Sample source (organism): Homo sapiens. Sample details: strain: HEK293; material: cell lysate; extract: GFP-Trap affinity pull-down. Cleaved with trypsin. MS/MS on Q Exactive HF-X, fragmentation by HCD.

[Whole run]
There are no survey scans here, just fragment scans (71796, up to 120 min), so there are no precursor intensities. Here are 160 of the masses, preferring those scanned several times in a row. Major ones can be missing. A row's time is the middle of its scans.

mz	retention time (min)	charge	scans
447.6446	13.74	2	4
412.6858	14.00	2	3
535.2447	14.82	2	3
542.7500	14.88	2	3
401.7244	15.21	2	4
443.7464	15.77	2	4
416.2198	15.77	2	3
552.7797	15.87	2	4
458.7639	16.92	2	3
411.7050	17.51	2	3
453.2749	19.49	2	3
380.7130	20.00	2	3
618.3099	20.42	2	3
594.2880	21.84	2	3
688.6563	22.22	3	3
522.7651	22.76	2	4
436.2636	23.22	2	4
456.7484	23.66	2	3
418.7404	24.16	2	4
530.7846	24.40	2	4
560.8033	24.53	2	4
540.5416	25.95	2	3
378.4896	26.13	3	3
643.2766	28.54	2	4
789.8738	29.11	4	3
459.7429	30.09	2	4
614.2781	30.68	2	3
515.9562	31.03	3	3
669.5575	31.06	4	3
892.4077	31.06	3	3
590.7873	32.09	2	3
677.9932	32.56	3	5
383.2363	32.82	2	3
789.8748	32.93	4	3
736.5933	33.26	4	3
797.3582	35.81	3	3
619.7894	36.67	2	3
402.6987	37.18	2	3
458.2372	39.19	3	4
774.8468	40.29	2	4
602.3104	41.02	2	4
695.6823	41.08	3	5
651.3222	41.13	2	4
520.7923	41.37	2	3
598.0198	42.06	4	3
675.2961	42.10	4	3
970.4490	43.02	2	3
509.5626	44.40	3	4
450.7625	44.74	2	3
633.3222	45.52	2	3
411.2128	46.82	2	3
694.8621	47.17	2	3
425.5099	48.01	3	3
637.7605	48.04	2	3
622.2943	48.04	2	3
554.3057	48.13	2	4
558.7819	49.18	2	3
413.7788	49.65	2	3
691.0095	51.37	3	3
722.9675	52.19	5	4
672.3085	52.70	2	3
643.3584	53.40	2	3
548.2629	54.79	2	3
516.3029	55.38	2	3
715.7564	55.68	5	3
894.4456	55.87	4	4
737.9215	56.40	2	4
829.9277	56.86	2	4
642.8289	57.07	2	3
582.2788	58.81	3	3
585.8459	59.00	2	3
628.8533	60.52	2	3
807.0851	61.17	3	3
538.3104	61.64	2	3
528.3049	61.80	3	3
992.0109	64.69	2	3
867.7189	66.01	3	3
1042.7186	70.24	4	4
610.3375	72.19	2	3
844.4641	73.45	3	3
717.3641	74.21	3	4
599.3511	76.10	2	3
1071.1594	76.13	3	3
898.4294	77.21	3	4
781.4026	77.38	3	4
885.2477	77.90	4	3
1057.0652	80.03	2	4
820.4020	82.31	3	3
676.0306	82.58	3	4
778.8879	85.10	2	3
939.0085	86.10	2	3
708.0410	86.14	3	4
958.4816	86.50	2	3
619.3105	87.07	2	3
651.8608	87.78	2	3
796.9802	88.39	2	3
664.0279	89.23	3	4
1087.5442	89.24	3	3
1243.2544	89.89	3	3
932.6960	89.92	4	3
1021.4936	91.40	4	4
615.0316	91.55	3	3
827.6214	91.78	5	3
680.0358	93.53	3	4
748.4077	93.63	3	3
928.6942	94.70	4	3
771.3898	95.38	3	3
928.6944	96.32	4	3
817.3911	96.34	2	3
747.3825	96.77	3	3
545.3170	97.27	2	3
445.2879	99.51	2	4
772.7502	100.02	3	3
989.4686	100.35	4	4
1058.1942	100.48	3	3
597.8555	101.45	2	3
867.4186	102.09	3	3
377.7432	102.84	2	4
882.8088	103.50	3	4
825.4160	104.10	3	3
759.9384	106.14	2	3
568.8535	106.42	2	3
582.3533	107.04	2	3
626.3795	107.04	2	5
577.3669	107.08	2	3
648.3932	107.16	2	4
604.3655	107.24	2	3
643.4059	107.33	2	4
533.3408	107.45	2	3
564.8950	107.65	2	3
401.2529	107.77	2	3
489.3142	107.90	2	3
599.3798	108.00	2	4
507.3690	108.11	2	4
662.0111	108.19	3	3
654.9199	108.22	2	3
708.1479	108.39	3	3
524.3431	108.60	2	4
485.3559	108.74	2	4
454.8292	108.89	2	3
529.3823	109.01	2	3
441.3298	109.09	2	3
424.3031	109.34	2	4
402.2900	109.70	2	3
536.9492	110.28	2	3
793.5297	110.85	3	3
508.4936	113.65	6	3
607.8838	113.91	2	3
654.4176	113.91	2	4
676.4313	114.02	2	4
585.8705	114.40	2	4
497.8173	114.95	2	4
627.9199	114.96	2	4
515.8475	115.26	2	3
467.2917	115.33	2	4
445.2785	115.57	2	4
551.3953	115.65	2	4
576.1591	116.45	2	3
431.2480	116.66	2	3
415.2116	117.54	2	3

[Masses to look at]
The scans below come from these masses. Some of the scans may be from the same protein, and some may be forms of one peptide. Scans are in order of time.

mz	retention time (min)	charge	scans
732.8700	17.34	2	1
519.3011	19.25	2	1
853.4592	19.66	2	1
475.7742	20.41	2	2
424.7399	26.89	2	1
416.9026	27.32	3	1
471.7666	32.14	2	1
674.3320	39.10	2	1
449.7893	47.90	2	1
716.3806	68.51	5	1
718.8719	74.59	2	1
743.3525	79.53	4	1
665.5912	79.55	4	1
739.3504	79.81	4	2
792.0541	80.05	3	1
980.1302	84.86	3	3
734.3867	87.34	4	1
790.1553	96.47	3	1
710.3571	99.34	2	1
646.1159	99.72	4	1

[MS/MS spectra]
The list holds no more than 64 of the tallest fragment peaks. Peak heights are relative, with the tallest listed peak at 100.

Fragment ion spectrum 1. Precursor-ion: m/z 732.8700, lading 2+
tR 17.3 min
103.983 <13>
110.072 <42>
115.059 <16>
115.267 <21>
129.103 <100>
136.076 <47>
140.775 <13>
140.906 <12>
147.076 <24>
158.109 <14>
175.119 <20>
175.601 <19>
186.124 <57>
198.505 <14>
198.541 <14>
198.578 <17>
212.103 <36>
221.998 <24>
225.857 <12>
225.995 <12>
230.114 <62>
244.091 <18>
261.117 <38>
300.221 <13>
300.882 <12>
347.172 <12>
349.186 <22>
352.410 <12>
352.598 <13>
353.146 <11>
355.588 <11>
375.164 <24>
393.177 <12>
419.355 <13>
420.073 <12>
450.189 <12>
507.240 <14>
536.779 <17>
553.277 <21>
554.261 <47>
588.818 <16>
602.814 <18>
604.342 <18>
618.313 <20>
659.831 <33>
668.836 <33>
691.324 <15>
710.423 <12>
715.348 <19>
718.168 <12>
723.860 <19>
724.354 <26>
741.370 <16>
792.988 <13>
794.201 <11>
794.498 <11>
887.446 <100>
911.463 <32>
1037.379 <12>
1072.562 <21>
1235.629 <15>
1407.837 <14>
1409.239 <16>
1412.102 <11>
Peak assignments: 147.076 (y1), 261.117 (y2), 554.261 (y5), 691.324 (y6), 887.446 (y8), 1072.562 (y10), 536.779 (y10 2+), 1235.629 (y11), 618.313 (y11 2+), 668.836 (y12 2+), 230.114 (b3), 393.177 (b4), 450.189 (b5), 911.463 (b9), 553.277 (b11 2+), 602.814 (b12 2+), 659.831 (b13 2+), 244.091 (y2-NH3), 212.103 (b3-H2O), 375.164 (b4-H2O), 723.860 (parent-H2O 2+), 724.354 (parent-NH3 2+), 186.124 (internal GK), 349.186 (internal YGK), 110.072 (Imm-H), 136.076 (Imm-Y)
Plausible peptides: {"GATYGKPVHHGVNQ": "confident"}
From: Large ribosomal subunit protein eL15 (RPL15, P61313)

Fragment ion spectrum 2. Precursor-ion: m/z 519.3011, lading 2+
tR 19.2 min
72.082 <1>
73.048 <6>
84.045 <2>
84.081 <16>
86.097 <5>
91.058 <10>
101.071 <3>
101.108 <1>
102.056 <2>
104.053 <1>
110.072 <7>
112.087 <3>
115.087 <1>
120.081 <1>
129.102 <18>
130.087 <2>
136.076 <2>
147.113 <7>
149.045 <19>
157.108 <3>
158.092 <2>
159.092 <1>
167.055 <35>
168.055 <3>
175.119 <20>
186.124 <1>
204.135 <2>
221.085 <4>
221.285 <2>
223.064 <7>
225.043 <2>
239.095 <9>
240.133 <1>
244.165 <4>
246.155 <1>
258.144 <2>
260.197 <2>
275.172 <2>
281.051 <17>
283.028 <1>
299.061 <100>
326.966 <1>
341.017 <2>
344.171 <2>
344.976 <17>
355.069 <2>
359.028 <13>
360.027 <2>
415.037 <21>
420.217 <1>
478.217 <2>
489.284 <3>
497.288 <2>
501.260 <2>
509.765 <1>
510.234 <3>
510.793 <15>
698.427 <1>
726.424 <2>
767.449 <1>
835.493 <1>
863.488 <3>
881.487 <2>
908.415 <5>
Peak assignments: 175.119 (y1), 767.449 (y6), 881.487 (y7), 726.424 (b6), 863.488 (b7), 157.108 (y1-H2O), 158.092 (y1-NH3), 698.427 (a6), 835.493 (a7), 510.793 (parent-NH3 2+), 84.045 (Imm-Q-NH3), 86.097 (Imm-L/I), 101.071 (Imm-Q), 110.072 (Imm-H), 112.087 (Imm-R-NH3)
Plausible peptides: {"RNTLQLHR": "fairly confident"}
From: Large ribosomal subunit protein eL15 (RPL15, P61313)

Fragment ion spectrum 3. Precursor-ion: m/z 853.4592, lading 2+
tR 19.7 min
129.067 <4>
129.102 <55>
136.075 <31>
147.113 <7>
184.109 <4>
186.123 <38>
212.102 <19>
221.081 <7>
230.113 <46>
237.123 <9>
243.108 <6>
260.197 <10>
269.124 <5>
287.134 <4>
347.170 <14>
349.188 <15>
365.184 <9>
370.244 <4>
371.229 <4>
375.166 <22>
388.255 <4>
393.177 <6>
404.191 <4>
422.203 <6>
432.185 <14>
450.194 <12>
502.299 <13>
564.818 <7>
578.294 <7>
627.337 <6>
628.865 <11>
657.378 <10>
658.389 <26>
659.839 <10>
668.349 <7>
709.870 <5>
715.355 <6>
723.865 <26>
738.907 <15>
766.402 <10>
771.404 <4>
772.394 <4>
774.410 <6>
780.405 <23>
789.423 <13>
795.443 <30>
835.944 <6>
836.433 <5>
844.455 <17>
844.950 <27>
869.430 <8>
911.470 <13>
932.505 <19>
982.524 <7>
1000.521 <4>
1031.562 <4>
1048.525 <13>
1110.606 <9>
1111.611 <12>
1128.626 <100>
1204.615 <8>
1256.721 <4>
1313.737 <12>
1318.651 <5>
Against scan 1, this peptide measures about 241.18 Da heavier. The peaks in common include scan 1's b3, b4, b5, b9 and b13 2+. Moved by the same mass: that scan's y1 to 388.255 (y3 here), y2 to 502.299 (y4 here), y5 to 795.443 (y7 here), y6 to 932.505 (y8 here), y8 to 1128.626 (y10 here).
Peak assignments: 147.113 (y1), 260.197 (y2), 388.255 (y3), 502.299 (y4), 658.389 (y6), 795.443 (y7), 932.505 (y8), 1031.562 (y9), 1128.626 (y10), 564.818 (y10 2+), 1256.721 (y11), 628.865 (y11 2+), 1313.737 (y12), 657.378 (y12 2+), 738.907 (y13 2+), 789.423 (y14 2+), 129.067 (b2), 230.113 (b3), 393.177 (b4), 450.194 (b5), 578.294 (b6), 774.410 (b8), 911.470 (b9), 1048.525 (b10), 1204.615 (b12), 1318.651 (b13), 659.839 (b13 2+), 723.865 (b14 2+), 780.405 (b15 2+), 129.102 (y1-H2O), 370.244 (y3-H2O), 371.229 (y3-NH3), 1111.611 (y10-NH3), 212.102 (b3-H2O), 375.166 (b4-H2O), 432.185 (b5-H2O), 715.355 (b14-NH3 2+), 771.404 (b15-H2O 2+), 365.184 (a4), 422.203 (a5), 844.455 (parent-H2O 2+), 844.950 (parent-NH3 2+), 186.123 (internal GK), 243.108 (internal NQ), 349.188 (internal YGK), 627.337 (internal PVHHGV), 136.075 (Imm-Y)
Plausible peptides: {"GATYGKPVHHGVNQLK": "confident"}
From: Large ribosomal subunit protein eL15 (RPL15, P61313)

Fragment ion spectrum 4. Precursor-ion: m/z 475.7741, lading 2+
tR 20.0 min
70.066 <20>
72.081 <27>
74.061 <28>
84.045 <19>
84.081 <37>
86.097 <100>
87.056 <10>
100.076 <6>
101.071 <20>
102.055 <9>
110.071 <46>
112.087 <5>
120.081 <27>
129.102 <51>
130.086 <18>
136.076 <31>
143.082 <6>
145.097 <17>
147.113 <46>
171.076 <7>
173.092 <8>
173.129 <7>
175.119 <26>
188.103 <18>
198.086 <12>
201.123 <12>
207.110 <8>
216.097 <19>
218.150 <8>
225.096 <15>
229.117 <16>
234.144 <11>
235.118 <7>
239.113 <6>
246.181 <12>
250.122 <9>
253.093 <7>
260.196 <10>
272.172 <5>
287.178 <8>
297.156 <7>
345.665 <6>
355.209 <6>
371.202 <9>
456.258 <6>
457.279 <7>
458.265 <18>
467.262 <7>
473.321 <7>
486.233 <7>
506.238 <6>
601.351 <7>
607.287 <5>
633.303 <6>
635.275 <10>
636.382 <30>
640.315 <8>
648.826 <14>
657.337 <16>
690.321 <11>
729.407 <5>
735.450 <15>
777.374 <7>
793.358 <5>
Peak assignments: 175.119 (y1), 473.321 (y4), 636.382 (y5), 735.450 (y6), 216.097 (b2), 198.086 (b2-H2O), 297.156 (b3-H2O), 87.056 (a1), 188.103 (a2), 467.262 (parent-NH3 2+), 72.081 (Imm-V), 74.061 (Imm-T), 84.081 (Imm-K-NH3), 112.087 (Imm-R-NH3), 136.076 (Imm-Y)
Plausible peptides: {"NTVYAVKR": "confident"}
From: Interleukin-1 receptor-associated kinase 1 (IRAK1, P51617)

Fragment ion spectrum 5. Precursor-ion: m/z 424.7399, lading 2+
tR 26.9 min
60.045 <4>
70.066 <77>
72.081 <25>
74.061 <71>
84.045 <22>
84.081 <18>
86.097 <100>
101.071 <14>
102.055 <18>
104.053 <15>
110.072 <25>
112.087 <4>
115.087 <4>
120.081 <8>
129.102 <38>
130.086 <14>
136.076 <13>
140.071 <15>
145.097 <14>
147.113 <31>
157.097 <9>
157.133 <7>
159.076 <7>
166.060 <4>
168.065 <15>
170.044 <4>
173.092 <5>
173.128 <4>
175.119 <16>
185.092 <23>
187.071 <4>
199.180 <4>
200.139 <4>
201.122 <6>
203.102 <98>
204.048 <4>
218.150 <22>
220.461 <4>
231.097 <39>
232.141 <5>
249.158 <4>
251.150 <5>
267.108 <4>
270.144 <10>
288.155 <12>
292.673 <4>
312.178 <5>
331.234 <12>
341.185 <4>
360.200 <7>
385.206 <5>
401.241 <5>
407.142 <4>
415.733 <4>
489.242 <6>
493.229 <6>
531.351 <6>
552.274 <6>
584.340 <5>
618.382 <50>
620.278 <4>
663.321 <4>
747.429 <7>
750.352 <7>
Peak assignments: 147.113 (y1), 218.150 (y2), 331.234 (y3), 531.351 (y5), 618.382 (y6), 747.429 (y7), 231.097 (b2), 129.102 (y1-H2O), 130.086 (y1-NH3), 200.139 (y2-H2O), 201.122 (y2-NH3), 74.061 (a1), 203.102 (a2), 415.733 (parent-H2O 2+), 270.144 (internal SSL-H2O), 288.155 (internal SSL), 401.241 (internal SSLL), 60.045 (Imm-S), 84.045 (Imm-E-H2O), 84.081 (Imm-K-NH3), 86.097 (Imm-L/I), 102.055 (Imm-E)
Plausible peptides: {"TESSLLAK": "confident"}
From: Dual specificity protein kinase TTK (TTK, P33981)
Probably co-isolated: TAIHEVMEQGR/3 at m/z 424.21, with 173.092 (b2), 175.119 (y1), 232.141 (y2), 360.200 (y3), 489.242 (y4), 552.274 (b5), 620.278 (y5)

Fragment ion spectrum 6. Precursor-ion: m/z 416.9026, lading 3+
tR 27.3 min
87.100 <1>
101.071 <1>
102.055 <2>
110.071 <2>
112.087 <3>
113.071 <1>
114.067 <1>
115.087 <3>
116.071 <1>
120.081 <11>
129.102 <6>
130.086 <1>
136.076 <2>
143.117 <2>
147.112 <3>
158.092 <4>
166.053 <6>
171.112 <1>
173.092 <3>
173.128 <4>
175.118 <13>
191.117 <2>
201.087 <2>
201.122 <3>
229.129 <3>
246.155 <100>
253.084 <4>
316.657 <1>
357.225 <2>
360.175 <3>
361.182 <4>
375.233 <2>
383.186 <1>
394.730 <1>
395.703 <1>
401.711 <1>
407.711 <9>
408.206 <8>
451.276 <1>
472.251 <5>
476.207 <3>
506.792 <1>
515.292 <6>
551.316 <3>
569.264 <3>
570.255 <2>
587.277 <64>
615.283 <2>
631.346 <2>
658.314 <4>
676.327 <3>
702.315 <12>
Peak assignments: 175.118 (y1), 394.730 (y6 2+), 451.276 (y7 2+), 551.316 (y9 2+), 158.092 (y1-NH3), 506.792 (y8-H2O 2+), 191.117 (a2), 102.055 (Imm-E), 112.087 (Imm-R-NH3), 120.081 (Imm-F)
Plausible peptides: {"FAELKEKIDR": "fairly confident"}
From: Elongation factor 1-alpha 1 (EEF1A1, P68104) (or a close relative)

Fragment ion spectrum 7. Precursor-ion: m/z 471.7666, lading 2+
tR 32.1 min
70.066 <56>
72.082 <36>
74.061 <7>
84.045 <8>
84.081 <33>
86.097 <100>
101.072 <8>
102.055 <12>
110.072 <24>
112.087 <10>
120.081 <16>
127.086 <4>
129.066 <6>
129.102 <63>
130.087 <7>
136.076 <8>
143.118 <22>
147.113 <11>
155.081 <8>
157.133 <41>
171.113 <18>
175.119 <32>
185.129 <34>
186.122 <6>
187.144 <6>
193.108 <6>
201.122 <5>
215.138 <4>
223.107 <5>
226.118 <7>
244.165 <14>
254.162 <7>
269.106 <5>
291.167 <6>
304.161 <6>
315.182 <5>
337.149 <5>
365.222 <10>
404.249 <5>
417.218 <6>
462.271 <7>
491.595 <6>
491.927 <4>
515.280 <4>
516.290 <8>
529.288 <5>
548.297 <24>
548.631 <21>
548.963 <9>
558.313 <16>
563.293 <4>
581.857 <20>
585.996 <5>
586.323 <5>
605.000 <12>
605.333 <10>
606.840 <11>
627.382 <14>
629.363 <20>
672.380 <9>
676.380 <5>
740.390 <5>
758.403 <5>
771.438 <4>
Peak assignments: 147.113 (y1), 291.167 (y3), 404.249 (y4), 629.363 (y6), 315.182 (y6 2+), 758.403 (y7), 185.129 (b2), 129.102 (y1-H2O), 130.087 (y1-NH3), 186.122 (y2-H2O), 515.280 (y5-NH3), 740.390 (y7-H2O), 157.133 (a2), 70.066 (Imm-P), 84.045 (Imm-E-H2O), 84.081 (Imm-K-NH3), 86.097 (Imm-L/I), 101.072 (Imm-Q), 102.055 (Imm-E)
Plausible peptides: {"ALEPQLSGK": "confident"}
From: DNA repair and recombination protein RAD54-like (RAD54L, Q92698)

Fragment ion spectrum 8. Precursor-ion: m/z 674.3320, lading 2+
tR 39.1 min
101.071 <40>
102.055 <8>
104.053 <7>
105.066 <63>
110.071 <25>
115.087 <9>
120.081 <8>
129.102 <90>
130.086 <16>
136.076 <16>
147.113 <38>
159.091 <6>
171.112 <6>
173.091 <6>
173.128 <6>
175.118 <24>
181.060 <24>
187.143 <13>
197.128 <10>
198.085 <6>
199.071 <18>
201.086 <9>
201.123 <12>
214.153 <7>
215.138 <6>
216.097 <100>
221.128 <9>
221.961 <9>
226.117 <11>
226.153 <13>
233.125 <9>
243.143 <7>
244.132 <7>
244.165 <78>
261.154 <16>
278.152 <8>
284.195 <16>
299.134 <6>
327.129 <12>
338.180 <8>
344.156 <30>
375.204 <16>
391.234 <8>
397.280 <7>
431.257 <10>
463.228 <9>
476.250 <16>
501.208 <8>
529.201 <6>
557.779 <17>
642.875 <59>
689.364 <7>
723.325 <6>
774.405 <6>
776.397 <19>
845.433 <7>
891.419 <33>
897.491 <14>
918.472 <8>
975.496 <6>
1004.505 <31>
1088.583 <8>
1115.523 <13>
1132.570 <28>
Peak assignments: 147.113 (y1), 244.165 (y2), 375.204 (y3), 476.250 (y4), 689.364 (y6), 776.397 (y7), 891.419 (y8), 1004.505 (y9), 1132.570 (y10), 216.097 (b2), 344.156 (b3), 129.102 (y1-H2O), 130.086 (y1-NH3), 226.153 (y2-H2O), 557.779 (y10-H2O 2+), 198.085 (b2-H2O), 199.071 (b2-NH3), 327.129 (b3-NH3), 173.128 (internal VT-CO), 201.123 (internal VT), 101.071 (Imm-Q), 104.053 (Imm-M)
Plausible peptides: {"SQQLDSNVTMPK": "confident"}
From: Gem-associated protein 2 (GEMIN2, O14893)

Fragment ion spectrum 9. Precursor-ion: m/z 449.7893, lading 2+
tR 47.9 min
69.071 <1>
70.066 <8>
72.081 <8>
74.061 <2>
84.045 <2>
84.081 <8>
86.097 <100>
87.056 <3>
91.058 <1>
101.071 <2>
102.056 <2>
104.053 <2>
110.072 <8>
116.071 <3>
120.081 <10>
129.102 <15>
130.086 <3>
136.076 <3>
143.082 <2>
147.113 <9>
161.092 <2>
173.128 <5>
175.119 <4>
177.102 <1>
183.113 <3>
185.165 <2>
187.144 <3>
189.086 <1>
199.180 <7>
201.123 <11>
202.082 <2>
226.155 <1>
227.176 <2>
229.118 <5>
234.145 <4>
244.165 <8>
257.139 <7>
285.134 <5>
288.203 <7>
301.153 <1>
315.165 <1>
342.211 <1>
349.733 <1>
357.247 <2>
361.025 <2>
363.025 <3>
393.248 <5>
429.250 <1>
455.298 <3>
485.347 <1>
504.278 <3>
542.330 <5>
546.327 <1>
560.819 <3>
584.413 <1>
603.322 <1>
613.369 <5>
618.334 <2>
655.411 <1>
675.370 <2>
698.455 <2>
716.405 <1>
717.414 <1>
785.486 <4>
Peak assignments: 147.113 (y1), 244.165 (y2), 357.247 (y3), 485.347 (y4), 584.413 (y5), 698.455 (y6), 349.733 (y6 2+), 785.486 (y7), 393.248 (y7 2+), 201.123 (b2), 315.165 (b3), 542.330 (b5), 655.411 (b6), 129.102 (y1-H2O), 130.086 (y1-NH3), 226.155 (y2-H2O), 183.113 (b2-H2O), 173.128 (a2), 202.082 (internal SN), 301.153 (internal SNV), 342.211 (internal NVK), 455.298 (internal NVKI), 70.066 (Imm-P), 72.081 (Imm-V), 84.081 (Imm-K-NH3), 86.097 (Imm-L/I), 87.056 (Imm-N)
Plausible peptides: {"ISNVKIPK": "confident"}
From: Large ribosomal subunit protein eL6 (RPL6, Q02878)

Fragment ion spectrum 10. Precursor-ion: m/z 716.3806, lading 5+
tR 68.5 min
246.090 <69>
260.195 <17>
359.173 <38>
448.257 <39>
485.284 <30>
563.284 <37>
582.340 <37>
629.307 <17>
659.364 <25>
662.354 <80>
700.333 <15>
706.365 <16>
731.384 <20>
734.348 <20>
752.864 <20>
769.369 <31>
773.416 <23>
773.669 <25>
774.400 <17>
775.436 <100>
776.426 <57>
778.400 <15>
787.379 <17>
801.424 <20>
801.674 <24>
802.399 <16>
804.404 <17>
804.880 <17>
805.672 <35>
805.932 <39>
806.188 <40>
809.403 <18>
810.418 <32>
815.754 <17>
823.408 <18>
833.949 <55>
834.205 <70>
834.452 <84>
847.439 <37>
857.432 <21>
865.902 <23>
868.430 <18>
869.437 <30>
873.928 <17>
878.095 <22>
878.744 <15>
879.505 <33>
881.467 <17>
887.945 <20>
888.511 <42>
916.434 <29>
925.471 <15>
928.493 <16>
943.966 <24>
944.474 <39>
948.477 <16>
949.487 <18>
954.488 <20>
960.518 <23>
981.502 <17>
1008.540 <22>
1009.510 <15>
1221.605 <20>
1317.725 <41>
Peak assignments: 260.195 (y2), 448.257 (y4), 563.284 (y5), 662.354 (y6), 775.436 (y7), 888.511 (y8), 1317.725 (y12), 659.364 (y12 2+), 928.493 (y25 3+), 246.090 (b2), 359.173 (b3), 1009.510 (b9), 810.418 (b22 3+), 629.307 (b11-NH3 2+), 943.966 (b17-H2O 2+), 944.474 (b17-NH3 2+)
Plausible peptides: {"NMLEAVHTIHQHGIVHSDLKPANFLIVDGMLK": "fairly confident"}
From: Dual specificity protein kinase TTK (TTK, P33981)

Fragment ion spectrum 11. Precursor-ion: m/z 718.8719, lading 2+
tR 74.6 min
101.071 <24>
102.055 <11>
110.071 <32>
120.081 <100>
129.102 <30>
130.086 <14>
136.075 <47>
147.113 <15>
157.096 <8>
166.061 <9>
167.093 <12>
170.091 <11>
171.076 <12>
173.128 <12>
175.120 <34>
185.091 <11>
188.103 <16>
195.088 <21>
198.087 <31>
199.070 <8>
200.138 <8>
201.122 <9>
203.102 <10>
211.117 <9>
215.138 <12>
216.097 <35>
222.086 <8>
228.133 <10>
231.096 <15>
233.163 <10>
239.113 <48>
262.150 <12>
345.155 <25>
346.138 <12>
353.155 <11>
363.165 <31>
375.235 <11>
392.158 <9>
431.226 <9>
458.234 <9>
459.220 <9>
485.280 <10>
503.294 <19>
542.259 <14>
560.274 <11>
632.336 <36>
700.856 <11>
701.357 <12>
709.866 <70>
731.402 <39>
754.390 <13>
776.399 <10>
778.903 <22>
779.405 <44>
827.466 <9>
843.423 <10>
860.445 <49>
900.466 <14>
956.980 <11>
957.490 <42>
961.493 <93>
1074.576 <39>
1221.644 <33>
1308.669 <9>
Peak assignments: 175.120 (y1), 262.150 (y2), 375.235 (y3), 503.294 (y4), 632.336 (y5), 731.402 (y6), 860.445 (y7), 961.493 (y8), 1074.576 (y9), 1221.644 (y10), 1308.669 (y11), 216.097 (b2), 363.165 (b3), 485.280 (y4-H2O), 843.423 (y7-NH3), 198.087 (b2-H2O), 199.070 (b2-NH3), 345.155 (b3-H2O), 346.138 (b3-NH3), 458.234 (b4-H2O), 459.220 (b4-NH3), 560.274 (b5-NH3), 101.071 (a1), 188.103 (a2), 709.866 (parent-H2O 2+), 173.128 (internal LS-CO), 201.122 (internal LS), 203.102 (internal TE-CO), 215.138 (internal LT), 231.096 (internal TE), 102.055 (Imm-E), 120.081 (Imm-F)
Plausible peptides: {"QSFLTEVEQLSR": "confident"}
From: Interleukin-1 receptor-associated kinase 1 (IRAK1, P51617)

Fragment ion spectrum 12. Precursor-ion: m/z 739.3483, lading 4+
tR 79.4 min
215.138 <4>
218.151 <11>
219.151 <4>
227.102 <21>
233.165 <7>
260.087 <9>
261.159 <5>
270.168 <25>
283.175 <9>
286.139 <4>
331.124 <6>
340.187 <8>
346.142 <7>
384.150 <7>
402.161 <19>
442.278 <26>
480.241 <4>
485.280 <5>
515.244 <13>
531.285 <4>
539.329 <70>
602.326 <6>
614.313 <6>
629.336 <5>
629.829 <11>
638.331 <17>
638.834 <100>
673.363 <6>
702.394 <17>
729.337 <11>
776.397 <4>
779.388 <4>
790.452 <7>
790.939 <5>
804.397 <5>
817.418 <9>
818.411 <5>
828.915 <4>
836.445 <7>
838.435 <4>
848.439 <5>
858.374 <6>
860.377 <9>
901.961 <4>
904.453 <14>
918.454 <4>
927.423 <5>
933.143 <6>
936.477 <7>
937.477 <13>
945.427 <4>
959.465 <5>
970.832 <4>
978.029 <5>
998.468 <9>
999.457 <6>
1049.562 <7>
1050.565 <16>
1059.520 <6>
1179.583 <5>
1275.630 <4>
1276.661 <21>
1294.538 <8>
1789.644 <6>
Peak assignments: 442.278 (y4), 539.329 (y5), 270.168 (y5 2+), 702.394 (y6), 817.418 (y7), 904.453 (y8), 998.468 (y18 2+), 260.087 (b3), 331.124 (b4), 402.161 (b5), 515.244 (b6), 614.313 (b7), 729.337 (b8), 860.377 (b9), 384.150 (b5-H2O), 283.175 (internal PGK), 346.142 (internal VDM)
Plausible peptides: {"SGDAAIVDMVPGKPM(ox)CVESFSDYPPLGR": "fairly confident"}
From: Elongation factor 1-alpha 1 (EEF1A1, P68104) (or a close relative)

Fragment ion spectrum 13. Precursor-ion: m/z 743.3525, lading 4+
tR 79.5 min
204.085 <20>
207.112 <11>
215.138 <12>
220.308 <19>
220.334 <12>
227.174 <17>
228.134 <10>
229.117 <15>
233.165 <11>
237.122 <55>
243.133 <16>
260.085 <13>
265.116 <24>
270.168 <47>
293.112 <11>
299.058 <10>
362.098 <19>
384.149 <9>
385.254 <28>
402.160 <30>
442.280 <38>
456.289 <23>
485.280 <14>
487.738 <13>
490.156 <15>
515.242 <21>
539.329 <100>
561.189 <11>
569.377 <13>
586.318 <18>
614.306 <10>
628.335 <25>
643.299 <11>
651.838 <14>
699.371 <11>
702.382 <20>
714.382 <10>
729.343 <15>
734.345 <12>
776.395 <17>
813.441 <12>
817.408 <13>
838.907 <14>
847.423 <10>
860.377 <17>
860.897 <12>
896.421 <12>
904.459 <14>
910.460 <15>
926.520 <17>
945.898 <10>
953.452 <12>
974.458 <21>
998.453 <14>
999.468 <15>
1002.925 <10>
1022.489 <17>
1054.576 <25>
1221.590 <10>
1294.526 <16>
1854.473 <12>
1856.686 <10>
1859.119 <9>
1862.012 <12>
Relative to scan 12, the neutral mass is about 16.02 Da heavier. Recurring here: scan 12's b8, y4, y5, y5 2+, y6, y7, y8 and y18 2+.
Peak assignments: 442.280 (y4), 539.329 (y5), 270.168 (y5 2+), 702.382 (y6), 817.408 (y7), 904.459 (y8), 998.453 (y18 2+), 260.085 (b3), 402.160 (b5), 515.242 (b6), 614.306 (b7), 729.343 (b8), 384.149 (b5-H2O), 586.318 (a7)
Plausible peptides: {"SGDAAIVDM(ox)VPGKPM(ox)CVESFSDYPPLGR": "fairly confident"}
From: Elongation factor 1-alpha 1 (EEF1A1, P68104) (or a close relative)

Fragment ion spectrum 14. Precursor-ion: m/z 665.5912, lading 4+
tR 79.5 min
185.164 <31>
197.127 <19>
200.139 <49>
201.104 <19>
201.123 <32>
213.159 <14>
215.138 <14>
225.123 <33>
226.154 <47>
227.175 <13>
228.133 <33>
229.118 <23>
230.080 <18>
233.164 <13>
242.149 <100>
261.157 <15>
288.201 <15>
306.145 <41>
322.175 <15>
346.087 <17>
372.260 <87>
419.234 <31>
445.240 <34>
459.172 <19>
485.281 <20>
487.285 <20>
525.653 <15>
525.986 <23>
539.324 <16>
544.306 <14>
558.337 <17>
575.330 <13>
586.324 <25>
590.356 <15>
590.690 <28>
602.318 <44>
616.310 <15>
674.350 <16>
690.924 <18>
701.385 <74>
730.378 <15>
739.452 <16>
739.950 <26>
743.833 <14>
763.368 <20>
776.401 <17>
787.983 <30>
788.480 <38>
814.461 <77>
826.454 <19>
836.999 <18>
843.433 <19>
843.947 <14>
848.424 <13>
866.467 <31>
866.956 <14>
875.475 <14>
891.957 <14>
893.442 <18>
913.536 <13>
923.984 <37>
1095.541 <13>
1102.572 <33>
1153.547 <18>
Peak assignments: 372.260 (y3), 487.285 (y4), 602.318 (y5), 701.385 (y6), 814.461 (y7), 913.536 (y8), 866.467 (y15 2+), 923.984 (y16 2+), 1095.541 (y19 2+), 242.149 (b2), 743.833 (b13 2+), 225.123 (b2-NH3), 346.087 (internal DDD), 459.172 (internal LDDD)
Plausible peptides: {"LQLDDDIDGETRDLFVIVDDPKK": "confident"}
From: Sorting nexin-30 (SNX30, Q5VWJ9)

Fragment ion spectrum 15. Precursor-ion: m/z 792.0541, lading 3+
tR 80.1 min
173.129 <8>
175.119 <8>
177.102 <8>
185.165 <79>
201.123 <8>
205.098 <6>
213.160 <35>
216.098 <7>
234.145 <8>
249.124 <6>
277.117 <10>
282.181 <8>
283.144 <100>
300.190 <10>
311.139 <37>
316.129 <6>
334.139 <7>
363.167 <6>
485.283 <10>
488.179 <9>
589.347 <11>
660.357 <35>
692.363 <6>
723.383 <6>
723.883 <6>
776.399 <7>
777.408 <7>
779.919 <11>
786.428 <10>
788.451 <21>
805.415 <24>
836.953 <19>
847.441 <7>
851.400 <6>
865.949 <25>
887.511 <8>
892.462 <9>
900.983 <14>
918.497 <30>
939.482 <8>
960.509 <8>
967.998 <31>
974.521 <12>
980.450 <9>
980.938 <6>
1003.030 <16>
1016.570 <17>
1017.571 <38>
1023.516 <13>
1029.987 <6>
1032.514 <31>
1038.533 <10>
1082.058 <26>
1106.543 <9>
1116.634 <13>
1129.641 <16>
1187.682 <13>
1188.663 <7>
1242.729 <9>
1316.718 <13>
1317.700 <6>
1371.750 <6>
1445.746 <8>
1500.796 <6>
Peak assignments: 589.347 (y5), 805.415 (y7), 918.497 (y8), 1017.571 (y9), 1116.634 (y10), 1187.682 (y11), 1316.718 (y12), 1445.746 (y13), 723.383 (y13 2+), 779.919 (y14 2+), 865.949 (y16 2+), 939.482 (y17 2+), 967.998 (y18 2+), 1032.514 (y19 2+), 311.139 (b2), 1023.516 (y19-H2O 2+), 283.144 (a2), 177.102 (internal GF-CO), 205.098 (internal GF), 249.124 (internal FE-CO), 277.117 (internal FE), 316.129 (internal FEG-H2O), 334.139 (internal FEG), 723.883 (y13 2+ M+1)
Plausible peptides: {"YFEGFGDIEEAVVITDRQTGK": "confident"}
From: RNA-binding protein 38 (RBM38, Q9H0Z9)
Probably co-isolated: LVSAGFQTAEELLEVKPSELSK/3 at m/z 792.43, with 213.160 (b2), 234.145 (y2), 300.190 (b3), 660.357 (y6), 788.451 (y7), 1129.641 (y10), 1242.729 (y11)

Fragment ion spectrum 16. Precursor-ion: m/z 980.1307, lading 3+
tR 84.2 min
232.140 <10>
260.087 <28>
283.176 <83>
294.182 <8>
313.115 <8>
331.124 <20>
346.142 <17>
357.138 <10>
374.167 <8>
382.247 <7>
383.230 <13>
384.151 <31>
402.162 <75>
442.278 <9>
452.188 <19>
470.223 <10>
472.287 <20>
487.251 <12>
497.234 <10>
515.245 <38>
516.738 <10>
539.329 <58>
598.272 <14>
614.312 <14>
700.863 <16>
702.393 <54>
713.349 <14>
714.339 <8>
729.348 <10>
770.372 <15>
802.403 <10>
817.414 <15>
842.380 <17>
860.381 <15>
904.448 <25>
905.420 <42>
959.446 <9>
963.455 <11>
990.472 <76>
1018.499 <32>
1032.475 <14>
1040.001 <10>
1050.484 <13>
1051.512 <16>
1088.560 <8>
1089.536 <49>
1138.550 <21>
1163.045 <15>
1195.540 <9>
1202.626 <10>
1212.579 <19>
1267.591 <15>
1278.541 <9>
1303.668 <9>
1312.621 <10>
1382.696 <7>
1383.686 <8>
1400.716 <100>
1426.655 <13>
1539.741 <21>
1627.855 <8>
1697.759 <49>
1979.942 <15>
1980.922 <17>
Relative to scan 12, this peptide measures about 15.99 Da lighter. Recurring here: that scan's b7, b8, b9, y4, y5, y6, y7 and y8. Moved by the same mass, divided by the ion's charge: scan 12's y18 2+ to 990.472.
Peak assignments: 232.140 (y2), 442.278 (y4), 539.329 (y5), 702.393 (y6), 817.414 (y7), 904.448 (y8), 1051.512 (y9), 1138.550 (y10), 1267.591 (y11), 1697.759 (y15), 1979.942 (y18), 990.472 (y18 2+), 1040.001 (y19 2+), 1163.045 (y21 2+), 1212.579 (y22 2+), 260.087 (b3), 331.124 (b4), 402.162 (b5), 515.245 (b6), 614.312 (b7), 729.348 (b8), 860.381 (b9), 959.446 (b10), 313.115 (b4-H2O), 384.151 (b5-H2O), 497.234 (b6-H2O), 842.380 (b9-H2O), 374.167 (a5), 487.251 (a6), 283.176 (internal PGK), 346.142 (internal VDM), 382.247 (internal VPGK)
Plausible peptides: {"SGDAAIVDMVPGKPMCVESFSDYPPLGR": "confident"}
From: Elongation factor 1-alpha 1 (EEF1A1, P68104) (or a close relative)

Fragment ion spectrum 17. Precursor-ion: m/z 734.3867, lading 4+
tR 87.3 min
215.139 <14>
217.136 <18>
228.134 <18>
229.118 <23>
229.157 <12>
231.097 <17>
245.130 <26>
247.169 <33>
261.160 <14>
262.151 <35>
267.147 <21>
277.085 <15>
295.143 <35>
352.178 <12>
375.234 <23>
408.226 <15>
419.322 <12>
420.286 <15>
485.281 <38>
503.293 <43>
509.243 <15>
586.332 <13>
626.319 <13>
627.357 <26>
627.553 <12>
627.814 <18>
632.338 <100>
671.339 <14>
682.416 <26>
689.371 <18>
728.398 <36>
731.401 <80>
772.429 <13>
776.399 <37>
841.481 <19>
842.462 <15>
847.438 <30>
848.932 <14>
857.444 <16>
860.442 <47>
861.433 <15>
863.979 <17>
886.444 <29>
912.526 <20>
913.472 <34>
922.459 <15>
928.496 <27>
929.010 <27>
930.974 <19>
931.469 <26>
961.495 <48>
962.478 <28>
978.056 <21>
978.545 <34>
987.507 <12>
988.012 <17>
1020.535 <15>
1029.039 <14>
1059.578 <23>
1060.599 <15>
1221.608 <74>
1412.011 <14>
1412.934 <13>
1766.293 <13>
Compared with scan 11, this peptide measures about 1497.79 Da heavier. Recurring here: that scan's y2, y3, y4, y5, y6, y7 and y8.
Peak assignments: 262.151 (y2), 375.234 (y3), 503.293 (y4), 632.338 (y5), 731.401 (y6), 860.442 (y7), 961.495 (y8), 485.281 (b4), 671.339 (b6), 913.472 (b8), 857.444 (b15 2+), 930.974 (b16 2+), 987.507 (b17 2+), 627.814 (b11-NH3 2+), 848.932 (b15-NH3 2+), 922.459 (b16-NH3 2+), 1029.039 (b18-H2O 2+), 931.469 (b16 2+ M+1), 988.012 (b17 2+ M+1)
Plausible peptides: {"LKENADLEWTAVKQSFLTEVEQLSR": "confident"}
From: Interleukin-1 receptor-associated kinase 1 (IRAK1, P51617)

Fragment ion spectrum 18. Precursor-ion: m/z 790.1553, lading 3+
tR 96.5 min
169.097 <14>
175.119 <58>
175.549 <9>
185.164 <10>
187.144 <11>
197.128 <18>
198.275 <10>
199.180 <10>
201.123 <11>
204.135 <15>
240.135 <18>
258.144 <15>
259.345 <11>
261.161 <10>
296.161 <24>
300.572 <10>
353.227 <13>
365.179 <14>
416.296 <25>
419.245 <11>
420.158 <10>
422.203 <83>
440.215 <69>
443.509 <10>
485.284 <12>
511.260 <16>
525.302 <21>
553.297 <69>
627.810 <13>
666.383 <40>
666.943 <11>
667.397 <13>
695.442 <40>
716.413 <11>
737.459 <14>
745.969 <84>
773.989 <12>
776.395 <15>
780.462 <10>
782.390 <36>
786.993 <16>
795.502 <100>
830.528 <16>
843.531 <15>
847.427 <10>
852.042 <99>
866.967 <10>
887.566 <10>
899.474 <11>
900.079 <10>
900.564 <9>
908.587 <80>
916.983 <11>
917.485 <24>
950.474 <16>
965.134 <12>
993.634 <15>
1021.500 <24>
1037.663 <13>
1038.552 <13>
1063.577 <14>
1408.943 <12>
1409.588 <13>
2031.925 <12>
Peak assignments: 175.119 (y1), 695.442 (y12 2+), 745.969 (y13 2+), 795.502 (y14 2+), 852.042 (y15 2+), 908.587 (y16 2+), 965.134 (y17 2+), 993.634 (y18 2+), 296.161 (b3), 440.215 (b5), 553.297 (b6), 666.383 (b7), 737.459 (y13-NH3 2+), 786.993 (y14-NH3 2+), 843.531 (y15-NH3 2+), 900.079 (y16-NH3 2+), 365.179 (b4-H2O), 422.203 (b5-H2O), 197.128 (a2), 525.302 (a6), 201.123 (internal VT), 240.135 (internal SGL-H2O), 258.144 (internal SGL)
Plausible peptides: {"(pyro)-QLASGLLLVTGPLVLNRVPLRR": "fairly confident"}
From: Large ribosomal subunit protein eL6 (RPL6, Q02878)

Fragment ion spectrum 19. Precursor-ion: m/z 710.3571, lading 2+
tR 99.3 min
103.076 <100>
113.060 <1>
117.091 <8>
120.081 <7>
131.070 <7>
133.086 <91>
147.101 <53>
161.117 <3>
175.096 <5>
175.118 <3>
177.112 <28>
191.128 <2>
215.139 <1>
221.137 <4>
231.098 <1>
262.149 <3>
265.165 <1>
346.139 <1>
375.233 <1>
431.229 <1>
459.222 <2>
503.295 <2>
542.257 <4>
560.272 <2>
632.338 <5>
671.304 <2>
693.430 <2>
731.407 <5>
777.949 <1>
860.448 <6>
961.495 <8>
Relative to scan 11, the neutral mass is about 17.03 Da lighter. Recurring here: that scan's y1, y2, y3, y4, y5, y6, y7 and y8. Moved by the same mass: scan 11's b3 to 346.139.
Peak assignments: 175.118 (y1), 262.149 (y2), 375.233 (y3), 503.295 (y4), 632.338 (y5), 731.407 (y6), 860.448 (y7), 961.495 (y8), 346.139 (b3), 459.222 (b4), 560.272 (b5), 542.257 (b5-H2O), 671.304 (b6-H2O), 431.229 (a4), 120.081 (Imm-F)
Plausible peptides: {"(pyro)-QSFLTEVEQLSR": "fairly confident"}
From: Interleukin-1 receptor-associated kinase 1 (IRAK1, P51617)

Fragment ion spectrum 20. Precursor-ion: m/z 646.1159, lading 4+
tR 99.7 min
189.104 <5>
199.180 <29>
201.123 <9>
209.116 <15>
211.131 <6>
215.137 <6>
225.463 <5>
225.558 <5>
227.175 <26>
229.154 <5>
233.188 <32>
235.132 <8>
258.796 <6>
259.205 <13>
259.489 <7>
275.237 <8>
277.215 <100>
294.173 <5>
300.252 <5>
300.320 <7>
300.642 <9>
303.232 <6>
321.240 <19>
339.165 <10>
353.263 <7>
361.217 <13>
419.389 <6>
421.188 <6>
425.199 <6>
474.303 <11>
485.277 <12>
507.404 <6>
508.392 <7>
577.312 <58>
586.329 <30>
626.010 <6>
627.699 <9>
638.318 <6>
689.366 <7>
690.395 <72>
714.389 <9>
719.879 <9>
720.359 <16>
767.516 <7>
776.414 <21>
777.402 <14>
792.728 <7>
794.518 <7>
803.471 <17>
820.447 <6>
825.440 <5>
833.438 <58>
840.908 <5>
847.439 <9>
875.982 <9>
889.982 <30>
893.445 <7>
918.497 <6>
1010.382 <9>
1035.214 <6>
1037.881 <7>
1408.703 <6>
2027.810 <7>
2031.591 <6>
Peak assignments: 361.217 (y3), 474.303 (y4), 577.312 (y5), 690.395 (y6), 803.471 (y7), 714.389 (y19 3+), 227.175 (b2), 719.879 (b13 2+), 776.414 (b14 2+), 833.438 (b15 2+), 889.982 (b16 2+), 199.180 (a2)
Plausible peptides: {"LLVDSKDDERVPALNLLICLVSR": "fairly confident"}
From: Gem-associated protein 2 (GEMIN2, O14893)

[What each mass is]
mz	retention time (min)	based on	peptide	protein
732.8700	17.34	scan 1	GATYGKPVHHGVNQ	RPL15
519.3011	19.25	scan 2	RNTLQLHR	RPL15
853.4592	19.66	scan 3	GATYGKPVHHGVNQLK	RPL15
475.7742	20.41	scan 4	NTVYAVKR	IRAK1
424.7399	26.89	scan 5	TESSLLAK	TTK
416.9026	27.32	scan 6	FAELKEKIDR	EEF1A1 (or a close relative)
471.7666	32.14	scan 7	ALEPQLSGK	RAD54L
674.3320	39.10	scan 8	SQQLDSNVTMPK	GEMIN2
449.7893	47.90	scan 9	ISNVKIPK	RPL6
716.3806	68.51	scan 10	NMLEAVHTIHQHGIVHSDLKPANFLIVDGMLK	TTK
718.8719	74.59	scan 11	QSFLTEVEQLSR	IRAK1
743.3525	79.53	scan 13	SGDAAIVDM(ox)VPGKPM(ox)CVESFSDYPPLGR	EEF1A1 (or a close relative)
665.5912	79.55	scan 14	LQLDDDIDGETRDLFVIVDDPKK	SNX30
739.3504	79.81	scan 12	SGDAAIVDMVPGKPM(ox)CVESFSDYPPLGR	EEF1A1 (or a close relative)
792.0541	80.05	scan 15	YFEGFGDIEEAVVITDRQTGK	RBM38
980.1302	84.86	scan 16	SGDAAIVDMVPGKPMCVESFSDYPPLGR	EEF1A1 (or a close relative)
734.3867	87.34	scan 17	LKENADLEWTAVKQSFLTEVEQLSR	IRAK1
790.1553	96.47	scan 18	(pyro)-QLASGLLLVTGPLVLNRVPLRR	RPL6
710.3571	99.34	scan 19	(pyro)-QSFLTEVEQLSR	IRAK1
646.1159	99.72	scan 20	LLVDSKDDERVPALNLLICLVSR	GEMIN2

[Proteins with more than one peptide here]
- Scans 1, 2 and 3: 3 peptides of Large ribosomal subunit protein eL15 (RPL15, P61313). These scans cover residues 78-93 and 195-202 of its 204 residues.
- Scans 4, 11, 17 and 19: 3 peptides of Interleukin-1 receptor-associated kinase 1 (IRAK1, P51617). These scans cover residues 233-265 of its 712 residues.
- Scans 5 and 10: 2 peptides of Dual specificity protein kinase TTK (TTK, P33981). These scans cover residues 360-367 and 630-661 of its 857 residues.
- Scans 6, 12, 13 and 16: 2 peptides of Elongation factor 1-alpha 1 (EEF1A1, P68104). These scans cover residues 372-381 and 396-423 of its 462 residues. Each could also come from a close relative.
- Scans 8 and 20: 2 peptides of Gem-associated protein 2 (GEMIN2, O14893). These scans cover residues 126-137 and 246-268 of its 280 residues.
- Scans 9 and 18: 2 peptides of Large ribosomal subunit protein eL6 (RPL6, Q02878). These scans cover residues 167-188 and 203-210 of its 288 residues.